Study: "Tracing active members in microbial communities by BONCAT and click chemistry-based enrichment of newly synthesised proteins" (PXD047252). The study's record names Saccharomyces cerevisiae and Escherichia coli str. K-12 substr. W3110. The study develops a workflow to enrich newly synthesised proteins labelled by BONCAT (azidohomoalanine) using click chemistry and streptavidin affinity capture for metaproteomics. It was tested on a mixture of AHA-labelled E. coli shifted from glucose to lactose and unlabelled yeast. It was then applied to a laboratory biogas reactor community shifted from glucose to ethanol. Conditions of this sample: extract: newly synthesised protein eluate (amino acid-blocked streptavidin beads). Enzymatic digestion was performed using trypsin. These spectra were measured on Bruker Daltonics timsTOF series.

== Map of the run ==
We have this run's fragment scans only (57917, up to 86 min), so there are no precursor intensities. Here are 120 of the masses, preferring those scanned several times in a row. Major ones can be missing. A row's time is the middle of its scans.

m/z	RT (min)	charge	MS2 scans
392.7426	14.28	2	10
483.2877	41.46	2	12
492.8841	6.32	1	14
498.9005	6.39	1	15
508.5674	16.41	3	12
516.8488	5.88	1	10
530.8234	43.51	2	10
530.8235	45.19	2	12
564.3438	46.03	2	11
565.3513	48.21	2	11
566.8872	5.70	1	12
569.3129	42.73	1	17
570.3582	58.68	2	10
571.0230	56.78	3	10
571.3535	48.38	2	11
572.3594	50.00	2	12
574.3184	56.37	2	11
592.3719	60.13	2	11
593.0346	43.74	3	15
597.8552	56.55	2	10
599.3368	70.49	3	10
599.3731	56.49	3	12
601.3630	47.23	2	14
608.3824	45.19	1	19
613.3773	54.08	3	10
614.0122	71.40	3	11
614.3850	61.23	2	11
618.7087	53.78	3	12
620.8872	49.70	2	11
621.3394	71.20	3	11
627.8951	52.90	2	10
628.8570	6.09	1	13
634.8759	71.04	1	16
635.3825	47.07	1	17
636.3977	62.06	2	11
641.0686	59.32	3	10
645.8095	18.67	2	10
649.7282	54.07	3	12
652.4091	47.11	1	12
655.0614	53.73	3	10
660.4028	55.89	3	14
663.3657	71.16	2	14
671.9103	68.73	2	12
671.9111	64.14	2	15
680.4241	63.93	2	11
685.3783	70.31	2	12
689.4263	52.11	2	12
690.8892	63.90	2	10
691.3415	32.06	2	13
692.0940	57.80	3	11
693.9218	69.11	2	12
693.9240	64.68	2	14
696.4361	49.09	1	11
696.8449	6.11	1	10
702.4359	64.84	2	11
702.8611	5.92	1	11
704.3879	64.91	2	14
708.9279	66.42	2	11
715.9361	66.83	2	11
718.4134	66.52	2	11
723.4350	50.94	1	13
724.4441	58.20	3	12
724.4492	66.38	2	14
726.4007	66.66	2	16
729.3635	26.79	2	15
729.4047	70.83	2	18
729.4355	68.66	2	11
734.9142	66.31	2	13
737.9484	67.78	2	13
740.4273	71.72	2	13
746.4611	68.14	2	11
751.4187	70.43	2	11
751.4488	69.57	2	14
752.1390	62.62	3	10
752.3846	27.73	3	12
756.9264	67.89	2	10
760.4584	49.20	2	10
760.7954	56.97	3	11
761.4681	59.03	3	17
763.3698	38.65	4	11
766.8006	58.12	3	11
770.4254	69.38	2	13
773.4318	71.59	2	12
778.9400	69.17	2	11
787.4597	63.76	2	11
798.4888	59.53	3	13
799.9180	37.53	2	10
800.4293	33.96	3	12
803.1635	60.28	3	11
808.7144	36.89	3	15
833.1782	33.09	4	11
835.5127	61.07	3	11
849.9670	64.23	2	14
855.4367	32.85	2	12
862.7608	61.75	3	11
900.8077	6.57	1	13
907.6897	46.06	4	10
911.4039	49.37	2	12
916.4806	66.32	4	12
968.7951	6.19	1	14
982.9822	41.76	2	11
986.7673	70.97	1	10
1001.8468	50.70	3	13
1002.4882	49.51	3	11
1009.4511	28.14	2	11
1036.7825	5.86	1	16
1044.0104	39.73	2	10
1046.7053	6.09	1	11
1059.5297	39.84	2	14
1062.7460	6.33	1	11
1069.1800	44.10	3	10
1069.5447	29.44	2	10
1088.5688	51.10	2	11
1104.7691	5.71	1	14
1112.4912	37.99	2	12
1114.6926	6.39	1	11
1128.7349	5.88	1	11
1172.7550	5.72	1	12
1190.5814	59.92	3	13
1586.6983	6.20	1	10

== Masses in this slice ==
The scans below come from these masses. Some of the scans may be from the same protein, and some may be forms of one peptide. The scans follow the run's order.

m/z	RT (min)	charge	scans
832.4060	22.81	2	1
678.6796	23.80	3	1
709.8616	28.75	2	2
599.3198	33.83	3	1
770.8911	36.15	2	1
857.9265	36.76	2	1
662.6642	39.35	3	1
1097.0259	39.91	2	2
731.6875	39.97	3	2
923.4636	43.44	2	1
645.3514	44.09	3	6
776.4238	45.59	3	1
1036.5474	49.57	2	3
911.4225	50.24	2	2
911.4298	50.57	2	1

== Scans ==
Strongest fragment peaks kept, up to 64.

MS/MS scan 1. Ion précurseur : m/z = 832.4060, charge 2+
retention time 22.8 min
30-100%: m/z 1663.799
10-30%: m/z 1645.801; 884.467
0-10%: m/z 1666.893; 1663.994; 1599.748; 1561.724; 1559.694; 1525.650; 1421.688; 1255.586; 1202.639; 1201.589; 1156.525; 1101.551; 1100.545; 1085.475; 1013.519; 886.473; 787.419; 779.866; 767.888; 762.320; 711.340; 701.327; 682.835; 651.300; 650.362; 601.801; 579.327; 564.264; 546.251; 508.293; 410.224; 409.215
Rank 1: ELGYTSEPHAAVAYR
Estimated probability: 99%
Protein: Threonine synthase (thrC, P00934)
Assigned peaks: 409.22 -> y3; 508.29 -> y4; 579.33 -> y5; 650.36 -> y6; 787.42 -> y7; 884.47 -> y8; 1013.52 -> y9; 1100.55 -> y10; 1201.59 -> y11; 682.84 -> y12²⁺; 1421.69 -> y13; 711.34 -> y13²⁺; 767.89 -> y14²⁺; 564.26 -> b5; 651.30 -> b6; 1085.48 -> b10; 1156.53 -> b11; 1255.59 -> b12; 546.25 -> b5-H2O; 762.32 -> b7-H2O; 1663.80 -> precursor; 1101.55 -> y10 isotope

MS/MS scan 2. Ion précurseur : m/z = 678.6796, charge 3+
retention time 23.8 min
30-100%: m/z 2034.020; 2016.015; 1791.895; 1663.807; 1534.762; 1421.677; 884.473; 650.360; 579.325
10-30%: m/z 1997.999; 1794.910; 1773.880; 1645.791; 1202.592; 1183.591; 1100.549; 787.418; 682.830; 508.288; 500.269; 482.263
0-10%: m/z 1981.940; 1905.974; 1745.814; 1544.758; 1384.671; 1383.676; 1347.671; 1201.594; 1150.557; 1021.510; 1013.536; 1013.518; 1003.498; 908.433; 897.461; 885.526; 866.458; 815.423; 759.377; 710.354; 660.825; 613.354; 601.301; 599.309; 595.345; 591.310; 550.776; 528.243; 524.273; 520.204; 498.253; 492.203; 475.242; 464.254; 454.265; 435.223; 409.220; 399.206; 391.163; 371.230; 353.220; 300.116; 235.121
Against scan 1, this peptide measures about 370.22 Da heavier. The peaks in common include that scan's y6, y7, y8, y9, y10, y11, y12²⁺ and y13. Shifted by that mass: scan 1's b6 to 1021.51 (b9 here).
Rank 1: ELKELGYTSEPHAAVAYR
Estimated probability: 99%
Protein: Threonine synthase (thrC, P00934)
Assigned peaks: 409.22 -> y3; 508.29 -> y4; 579.33 -> y5; 650.36 -> y6; 787.42 -> y7; 884.47 -> y8; 1013.52 -> y9; 1100.55 -> y10; 550.78 -> y10²⁺; 1201.59 -> y11; 601.30 -> y11²⁺; 682.83 -> y12²⁺; 1421.68 -> y13; 1534.76 -> y14; 1663.81 -> y15; 1791.90 -> y16; 371.23 -> b3; 500.27 -> b4; 613.35 -> b5; 1021.51 -> b9; 1150.56 -> b10; 1384.67 -> b12; 498.25 -> y9-H2O²⁺; 1183.59 -> y11-H2O; 759.38 -> y14-NH3²⁺; 1645.79 -> y15-H2O; 1773.88 -> y16-H2O; 353.22 -> b3-H2O; 482.26 -> b4-H2O; 595.35 -> b5-H2O; 815.42 -> b7-H2O; 1003.50 -> b9-H2O; 2034.02 -> precursor; 435.22 -> internal LGYT

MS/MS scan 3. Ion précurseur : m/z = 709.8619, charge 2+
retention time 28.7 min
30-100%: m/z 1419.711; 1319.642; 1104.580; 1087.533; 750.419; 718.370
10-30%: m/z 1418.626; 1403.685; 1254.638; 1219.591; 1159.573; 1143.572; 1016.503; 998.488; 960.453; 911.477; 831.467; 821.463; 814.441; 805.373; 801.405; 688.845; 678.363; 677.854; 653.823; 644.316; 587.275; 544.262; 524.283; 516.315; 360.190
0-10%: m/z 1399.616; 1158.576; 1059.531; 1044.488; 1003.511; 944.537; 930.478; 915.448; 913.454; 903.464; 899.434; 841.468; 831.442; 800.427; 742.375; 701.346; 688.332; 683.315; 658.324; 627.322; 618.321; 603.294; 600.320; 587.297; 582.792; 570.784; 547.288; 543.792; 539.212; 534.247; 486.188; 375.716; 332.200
Rank 1: FIAATN(+0.98)VNDTVPR
Estimated probability: 40%
Competing matches: FIAATNVN(+0.98)DTVPR - 30%
Same sequence; the site is what is uncertain.
Protein: Threonine synthase (thrC, P00934), if the peptide is right
Assigned peaks, taking the likeliest candidate: 701.35 -> y6; 800.43 -> y7; 915.45 -> y8; 1016.50 -> y9; 1087.53 -> y10; 544.26 -> y10²⁺; 1158.58 -> y11; 332.20 -> b3; 718.37 -> b7; 998.49 -> y9-H2O; 570.78 -> y11-H2O²⁺; 1254.64 -> y12-NH3; 627.32 -> y12-H2O²⁺

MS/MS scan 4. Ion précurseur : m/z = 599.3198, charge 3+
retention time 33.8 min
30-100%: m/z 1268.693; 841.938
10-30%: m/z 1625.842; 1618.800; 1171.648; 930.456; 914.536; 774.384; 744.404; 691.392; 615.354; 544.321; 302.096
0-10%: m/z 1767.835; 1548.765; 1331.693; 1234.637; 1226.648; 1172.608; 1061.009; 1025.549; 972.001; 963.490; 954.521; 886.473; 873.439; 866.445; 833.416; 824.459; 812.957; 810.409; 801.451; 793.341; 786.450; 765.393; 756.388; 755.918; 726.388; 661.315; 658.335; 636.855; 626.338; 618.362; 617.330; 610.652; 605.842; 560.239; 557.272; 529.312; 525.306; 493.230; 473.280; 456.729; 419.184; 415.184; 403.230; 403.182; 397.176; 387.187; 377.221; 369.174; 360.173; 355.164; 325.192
Rank 1: IGDEIPQEILEERVR
Estimated probability: 99%
Protein: Threonine synthase (thrC, P00934)
Assigned peaks: 801.45 -> y6; 914.54 -> y7; 1171.65 -> y9; 1268.69 -> y10; 691.39 -> y11²⁺; 755.92 -> y12²⁺; 1625.84 -> y13; 841.94 -> y14²⁺; 415.18 -> b4; 626.34 -> y10-NH3²⁺; 833.42 -> y14-NH3²⁺; 397.18 -> b4-H2O; 387.19 -> a4; 302.10 -> internal GDE

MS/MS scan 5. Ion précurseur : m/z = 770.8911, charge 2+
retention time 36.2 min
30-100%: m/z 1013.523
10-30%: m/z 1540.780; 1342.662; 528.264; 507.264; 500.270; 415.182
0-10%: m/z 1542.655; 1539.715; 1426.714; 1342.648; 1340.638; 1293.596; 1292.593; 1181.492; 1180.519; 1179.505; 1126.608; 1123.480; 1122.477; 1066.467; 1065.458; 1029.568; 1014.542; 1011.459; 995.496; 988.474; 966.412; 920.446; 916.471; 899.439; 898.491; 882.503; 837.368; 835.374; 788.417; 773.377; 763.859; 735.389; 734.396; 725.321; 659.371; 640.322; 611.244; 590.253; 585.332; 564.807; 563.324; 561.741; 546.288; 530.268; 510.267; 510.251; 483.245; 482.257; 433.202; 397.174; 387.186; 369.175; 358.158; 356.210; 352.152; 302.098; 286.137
Against scan 4, the neutral mass is about 255.17 Da lighter. Shared peaks include scan 4's b4. Moved by the same mass: scan 4's y6 to 546.29 (y4 here), y7 to 659.37 (y5 here), y9 to 916.47 (y7 here), y10 to 1013.52 (y8 here).
Rank 1: IGDEIPQEILEER
Estimated probability: 99%
Protein: Threonine synthase (thrC, P00934)
Assigned peaks: 433.20 -> y3; 546.29 -> y4; 659.37 -> y5; 788.42 -> y6; 916.47 -> y7; 1013.52 -> y8; 507.26 -> y8²⁺; 1126.61 -> y9; 286.14 -> b3; 415.18 -> b4; 528.26 -> b5; 995.50 -> b9; 899.44 -> y7-NH3; 397.17 -> b4-H2O; 510.25 -> b5-H2O; 387.19 -> a4; 500.27 -> a5; 1540.78 -> precursor; 302.10 -> internal GDE; 358.16 -> internal DEI

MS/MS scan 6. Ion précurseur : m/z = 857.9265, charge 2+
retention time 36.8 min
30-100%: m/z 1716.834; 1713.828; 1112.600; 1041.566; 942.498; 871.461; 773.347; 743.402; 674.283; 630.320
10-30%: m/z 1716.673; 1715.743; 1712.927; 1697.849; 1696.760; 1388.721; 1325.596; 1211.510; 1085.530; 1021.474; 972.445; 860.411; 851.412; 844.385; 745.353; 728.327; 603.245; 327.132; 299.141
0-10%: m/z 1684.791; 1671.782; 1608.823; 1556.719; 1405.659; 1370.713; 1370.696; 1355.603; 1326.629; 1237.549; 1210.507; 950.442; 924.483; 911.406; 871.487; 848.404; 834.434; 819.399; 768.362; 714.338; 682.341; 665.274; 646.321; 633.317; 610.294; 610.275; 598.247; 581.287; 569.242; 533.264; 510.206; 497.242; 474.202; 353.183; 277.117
Rank 1: YYFEAVAQLPQETR
Estimated probability: 99%
Protein: Threonine synthase (thrC, P00934)
Assigned peaks: 533.26 -> y4; 630.32 -> y5; 743.40 -> y6; 871.46 -> y7; 942.50 -> y8; 1041.57 -> y9; 1112.60 -> y10; 1388.72 -> y12; 327.13 -> b2; 474.20 -> b3; 603.25 -> b4; 674.28 -> b5; 773.35 -> b6; 844.39 -> b7; 972.45 -> b8; 1085.53 -> b9; 924.48 -> y8-H2O; 1370.71 -> y12-H2O; 299.14 -> a2; 745.35 -> a6; 277.12 -> internal FE

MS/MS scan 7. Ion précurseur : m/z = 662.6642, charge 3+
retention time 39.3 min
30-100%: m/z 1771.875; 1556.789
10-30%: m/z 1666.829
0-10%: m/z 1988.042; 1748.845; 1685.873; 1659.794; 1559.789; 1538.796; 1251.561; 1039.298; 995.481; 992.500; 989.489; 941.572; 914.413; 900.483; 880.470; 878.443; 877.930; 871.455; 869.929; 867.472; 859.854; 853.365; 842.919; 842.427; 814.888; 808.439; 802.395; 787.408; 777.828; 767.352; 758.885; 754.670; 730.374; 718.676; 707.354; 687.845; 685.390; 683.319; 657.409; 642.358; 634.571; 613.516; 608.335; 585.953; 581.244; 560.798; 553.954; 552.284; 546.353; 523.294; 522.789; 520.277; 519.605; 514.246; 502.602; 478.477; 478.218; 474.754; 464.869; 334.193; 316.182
Rank 1: DVSQPNNWPRVEELFR
Estimated probability: 35%
Protein: Threonine synthase (thrC, P00934), if the peptide is right
Assigned peaks: 523.29 -> y8²⁺; 730.37 -> y11²⁺; 1556.79 -> y12; 842.92 -> y13²⁺; 1771.88 -> y14; 1538.80 -> y12-H2O; 1666.83 -> y13-H2O; 877.93 -> y14-NH3²⁺; 767.35 -> b13-H2O²⁺

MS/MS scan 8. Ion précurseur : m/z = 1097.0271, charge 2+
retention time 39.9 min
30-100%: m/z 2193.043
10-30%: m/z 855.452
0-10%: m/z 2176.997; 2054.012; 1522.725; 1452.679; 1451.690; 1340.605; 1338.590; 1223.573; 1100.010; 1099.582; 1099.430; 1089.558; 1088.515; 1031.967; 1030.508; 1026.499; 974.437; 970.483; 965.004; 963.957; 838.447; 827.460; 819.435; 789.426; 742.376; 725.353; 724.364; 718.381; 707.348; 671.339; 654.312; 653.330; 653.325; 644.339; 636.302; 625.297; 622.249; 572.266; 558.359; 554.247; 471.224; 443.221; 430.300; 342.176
Rank 1: GGNIETVAIDGDFDAC(+57.02)QALVK
Estimated probability: 99%
Protein: Threonine synthase (thrC, P00934)
Assigned peaks: 430.30 -> y4; 558.36 -> y5; 718.38 -> y6; 789.43 -> y7; 1223.57 -> y11; 1338.59 -> y12; 1451.69 -> y13; 1522.73 -> y14; 342.18 -> b4; 471.22 -> b5; 572.27 -> b6; 671.34 -> b7; 742.38 -> b8; 855.45 -> b9; 970.48 -> b10; 554.25 -> b6-H2O; 653.33 -> b7-H2O; 654.31 -> b7-NH3; 724.36 -> b8-H2O; 725.35 -> b8-NH3; 838.45 -> b9-NH3; 443.22 -> a5; 827.46 -> a9; 1088.52 -> precursor-NH3²⁺; 2193.04 -> precursor

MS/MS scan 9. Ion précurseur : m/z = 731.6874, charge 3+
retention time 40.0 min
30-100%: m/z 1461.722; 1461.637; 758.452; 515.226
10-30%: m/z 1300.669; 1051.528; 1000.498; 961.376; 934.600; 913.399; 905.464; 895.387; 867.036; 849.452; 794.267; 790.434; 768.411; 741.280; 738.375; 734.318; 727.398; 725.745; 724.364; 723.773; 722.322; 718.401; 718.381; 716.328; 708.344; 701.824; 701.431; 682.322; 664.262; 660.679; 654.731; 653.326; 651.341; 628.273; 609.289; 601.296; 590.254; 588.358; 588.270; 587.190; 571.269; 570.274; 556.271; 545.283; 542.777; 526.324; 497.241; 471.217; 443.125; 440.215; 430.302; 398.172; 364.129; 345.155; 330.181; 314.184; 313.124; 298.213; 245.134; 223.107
Rank 1: GGNIETVAIDGDFDAC(+57.02)QALVK
Estimated probability: 60%
Protein: Threonine synthase (thrC, P00934), if the peptide is right
Assigned peaks: 430.30 -> y4; 718.40 -> y6; 1051.53 -> y9; 471.22 -> b5; 653.33 -> b7-H2O; 724.36 -> b8-H2O

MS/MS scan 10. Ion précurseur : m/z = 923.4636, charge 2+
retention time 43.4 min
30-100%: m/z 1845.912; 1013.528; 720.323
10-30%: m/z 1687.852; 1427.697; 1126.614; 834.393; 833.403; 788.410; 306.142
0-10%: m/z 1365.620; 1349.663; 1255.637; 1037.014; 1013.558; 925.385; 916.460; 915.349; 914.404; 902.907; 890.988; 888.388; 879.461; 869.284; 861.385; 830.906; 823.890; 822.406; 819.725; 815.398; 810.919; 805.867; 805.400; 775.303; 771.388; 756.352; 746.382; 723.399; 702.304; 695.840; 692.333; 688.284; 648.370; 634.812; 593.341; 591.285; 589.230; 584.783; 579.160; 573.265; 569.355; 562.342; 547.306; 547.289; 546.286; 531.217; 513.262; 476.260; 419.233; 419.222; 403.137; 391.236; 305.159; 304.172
Relative to scan 5, the neutral mass is about 305.14 Da heavier. Recurring here: scan 5's y4, y6, y7, y8 and y9. Shifted by that mass: that scan's b3 to 591.29 (b6 here), b4 to 720.32 (b7 here), b5 to 833.40 (b8 here).
Rank 1: SAFIGDEIPQEILEER
Estimated probability: 99%
Protein: Threonine synthase (thrC, P00934)
Assigned peaks: 546.29 -> y4; 788.41 -> y6; 916.46 -> y7; 1013.53 -> y8; 1126.61 -> y9; 1255.64 -> y10; 1427.70 -> y12; 1687.85 -> y14; 306.14 -> b3; 419.23 -> b4; 591.29 -> b6; 720.32 -> b7; 833.40 -> b8; 771.39 -> y6-NH3; 573.27 -> b6-H2O; 702.30 -> b7-H2O; 815.40 -> b8-H2O; 391.24 -> a4; 1845.91 -> precursor

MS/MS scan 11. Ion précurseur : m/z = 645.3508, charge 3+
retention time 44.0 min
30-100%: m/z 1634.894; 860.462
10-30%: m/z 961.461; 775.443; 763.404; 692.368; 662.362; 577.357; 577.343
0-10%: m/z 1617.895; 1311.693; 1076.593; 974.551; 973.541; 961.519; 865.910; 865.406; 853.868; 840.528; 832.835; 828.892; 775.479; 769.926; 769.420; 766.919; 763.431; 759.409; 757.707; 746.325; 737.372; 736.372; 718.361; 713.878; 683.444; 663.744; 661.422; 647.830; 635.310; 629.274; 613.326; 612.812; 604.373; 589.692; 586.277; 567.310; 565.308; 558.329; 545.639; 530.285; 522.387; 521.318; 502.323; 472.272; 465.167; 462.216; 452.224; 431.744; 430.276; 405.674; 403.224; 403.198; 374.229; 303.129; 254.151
Rank 1: ADLPLLSHNLPADFAALR
Estimated probability: 99%
Protein: Threonine synthase (thrC, P00934)
Assigned peaks: 430.28 -> y4; 577.34 -> y5; 692.37 -> y6; 763.40 -> y7; 860.46 -> y8; 973.54 -> y9; 769.42 -> y14²⁺; 1634.89 -> y15; 545.64 -> y15³⁺; 647.83 -> y12-NH3²⁺; 613.33 -> b12-NH3²⁺; 452.22 -> internal LSHN; 662.36 -> internal PLLSHN; 769.93 -> y14²⁺ isotope

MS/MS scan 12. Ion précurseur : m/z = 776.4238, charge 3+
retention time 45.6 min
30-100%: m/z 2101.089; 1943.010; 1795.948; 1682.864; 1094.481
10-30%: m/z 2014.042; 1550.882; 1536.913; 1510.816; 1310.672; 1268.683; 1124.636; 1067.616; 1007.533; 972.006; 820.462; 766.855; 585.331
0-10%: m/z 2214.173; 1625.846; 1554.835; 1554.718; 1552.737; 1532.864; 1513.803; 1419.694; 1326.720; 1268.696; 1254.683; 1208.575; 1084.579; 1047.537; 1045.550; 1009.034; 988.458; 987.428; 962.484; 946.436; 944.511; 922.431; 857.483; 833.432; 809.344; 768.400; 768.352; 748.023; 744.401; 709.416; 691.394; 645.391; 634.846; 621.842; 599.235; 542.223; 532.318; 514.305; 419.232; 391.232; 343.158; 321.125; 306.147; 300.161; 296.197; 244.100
Against scan 4, this peptide measures about 531.31 Da heavier. The peaks in common include scan 4's y10, y11²⁺ and y13.
Rank 1: ILSAFIGDEIPQEILEERVR
Estimated probability: 99%
Protein: Threonine synthase (thrC, P00934)
Assigned peaks: 1268.70 -> y10; 634.85 -> y10²⁺; 691.39 -> y11²⁺; 1510.82 -> y12; 1625.85 -> y13; 1682.86 -> y14; 1795.95 -> y15; 1943.01 -> y16; 972.01 -> y16²⁺; 2014.04 -> y17; 1007.53 -> y17²⁺; 2101.09 -> y18; 2214.17 -> y19; 532.32 -> b5; 645.39 -> b6; 833.43 -> y14-NH3²⁺; 296.20 -> b3-H2O; 514.31 -> b5-H2O

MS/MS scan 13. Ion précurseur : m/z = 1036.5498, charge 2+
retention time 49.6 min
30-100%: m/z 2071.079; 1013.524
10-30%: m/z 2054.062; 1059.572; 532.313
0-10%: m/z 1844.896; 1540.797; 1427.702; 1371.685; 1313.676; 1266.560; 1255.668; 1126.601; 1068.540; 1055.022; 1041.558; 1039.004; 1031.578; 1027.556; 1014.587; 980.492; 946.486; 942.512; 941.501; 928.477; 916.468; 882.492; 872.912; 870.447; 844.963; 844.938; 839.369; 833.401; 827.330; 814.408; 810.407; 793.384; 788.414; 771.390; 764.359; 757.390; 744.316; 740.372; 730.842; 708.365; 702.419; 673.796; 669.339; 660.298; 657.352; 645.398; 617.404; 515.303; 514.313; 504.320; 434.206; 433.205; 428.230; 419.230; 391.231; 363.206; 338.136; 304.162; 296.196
Against scan 10, the neutral mass is about 226.17 Da heavier. The peaks in common include that scan's y6, y7, y8, y9 and y12. Moved by the same mass: that scan's b3 to 532.31 (b5 here), b4 to 645.40 (b6 here), b7 to 946.49 (b9 here), b8 to 1059.57 (b10 here).
Rank 1: ILSAFIGDEIPQEILEER
Estimated probability: 99%
Protein: Threonine synthase (thrC, P00934)
Assigned peaks: 304.16 -> y2; 433.21 -> y3; 788.41 -> y6; 916.47 -> y7; 1013.52 -> y8; 1126.60 -> y9; 1427.70 -> y12; 1540.80 -> y13; 532.31 -> b5; 645.40 -> b6; 702.42 -> b7; 946.49 -> b9; 1059.57 -> b10; 771.39 -> y6-NH3; 296.20 -> b3-H2O; 928.48 -> b9-H2O; 1041.56 -> b10-H2O; 504.32 -> a5; 617.40 -> a6; 1031.58 -> a10; 419.23 -> internal LSAF

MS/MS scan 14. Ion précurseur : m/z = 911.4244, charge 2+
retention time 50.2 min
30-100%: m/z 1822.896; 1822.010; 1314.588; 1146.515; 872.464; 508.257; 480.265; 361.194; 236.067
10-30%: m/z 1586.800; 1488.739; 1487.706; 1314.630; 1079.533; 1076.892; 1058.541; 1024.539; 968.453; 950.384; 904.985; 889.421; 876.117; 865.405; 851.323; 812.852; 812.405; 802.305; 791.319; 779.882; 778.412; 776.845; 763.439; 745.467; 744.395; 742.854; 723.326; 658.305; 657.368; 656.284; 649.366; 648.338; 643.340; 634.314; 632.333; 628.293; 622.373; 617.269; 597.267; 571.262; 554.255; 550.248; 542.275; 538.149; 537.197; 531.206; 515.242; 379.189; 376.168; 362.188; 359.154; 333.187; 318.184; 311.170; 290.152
Rank 1: AAFAFPAPVANVESDVGC(+57.02)
Estimated probability: 80%
Protein: Threonine synthase (thrC, P00934), if the peptide is right
Assigned peaks: 236.07 -> y2; 537.20 -> y5; 950.38 -> y9; 1146.52 -> y11; 1314.59 -> y13; 290.15 -> b3; 361.19 -> b4; 508.26 -> b5; 872.46 -> b9; 1487.71 -> b15; 1586.80 -> b16; 359.15 -> internal SDVG

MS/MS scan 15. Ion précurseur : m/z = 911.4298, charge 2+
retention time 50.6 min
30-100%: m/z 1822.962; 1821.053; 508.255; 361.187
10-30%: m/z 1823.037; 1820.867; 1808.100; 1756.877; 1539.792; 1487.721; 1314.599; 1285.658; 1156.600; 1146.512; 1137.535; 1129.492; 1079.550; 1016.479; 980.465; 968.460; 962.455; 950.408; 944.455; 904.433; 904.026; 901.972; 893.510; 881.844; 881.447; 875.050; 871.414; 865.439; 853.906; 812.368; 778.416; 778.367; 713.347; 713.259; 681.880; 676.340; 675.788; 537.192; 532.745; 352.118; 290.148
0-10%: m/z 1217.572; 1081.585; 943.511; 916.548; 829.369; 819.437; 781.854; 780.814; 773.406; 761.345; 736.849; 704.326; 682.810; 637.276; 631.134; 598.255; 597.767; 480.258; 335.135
Rank 1: AAFAFPAPVANVESDVGC(+57.02)
Estimated probability: 99%
Protein: Threonine synthase (thrC, P00934)
Assigned peaks: 335.14 -> y3; 537.19 -> y5; 1146.51 -> y11; 1314.60 -> y13; 290.15 -> b3; 361.19 -> b4; 508.26 -> b5; 676.34 -> b7; 773.41 -> b8; 943.51 -> b10; 1156.60 -> b12; 1285.66 -> b13; 1487.72 -> b15; 1129.49 -> y11-NH3; 480.26 -> a5

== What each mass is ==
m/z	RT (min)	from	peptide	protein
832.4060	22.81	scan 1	ELGYTSEPHAAVAYR	thrC
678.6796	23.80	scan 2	ELKELGYTSEPHAAVAYR	thrC
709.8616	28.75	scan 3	FIAATN(+0.98)VNDTVPR (only a guess)	thrC, if the peptide is right
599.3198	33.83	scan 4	IGDEIPQEILEERVR	thrC
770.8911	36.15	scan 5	IGDEIPQEILEER	thrC
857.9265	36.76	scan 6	YYFEAVAQLPQETR	thrC
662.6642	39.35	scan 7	DVSQPNNWPRVEELFR (only a guess)	thrC, if the peptide is right
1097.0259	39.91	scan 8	GGNIETVAIDGDFDAC(+57.02)QALVK	thrC
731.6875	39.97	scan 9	GGNIETVAIDGDFDAC(+57.02)QALVK (uncertain)	thrC, if the peptide is right
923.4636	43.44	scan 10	SAFIGDEIPQEILEER	thrC
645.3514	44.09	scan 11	ADLPLLSHNLPADFAALR	thrC
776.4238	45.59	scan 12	ILSAFIGDEIPQEILEERVR	thrC
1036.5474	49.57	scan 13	ILSAFIGDEIPQEILEER	thrC
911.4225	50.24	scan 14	AAFAFPAPVANVESDVGC(+57.02) (uncertain)	thrC, if the peptide is right
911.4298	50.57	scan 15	AAFAFPAPVANVESDVGC(+57.02)	thrC

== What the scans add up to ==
- Scans 1, 2, 4, 5, 6, 8, 10, 11, 12, 13 and 15: 11 peptides of Threonine synthase (thrC, P00934). These scans cover residues 58-95, 174-194, 225-238, 342-359 and 404-421 of its 428 residues. Scans 3, 7, 9 and 14 may belong here too.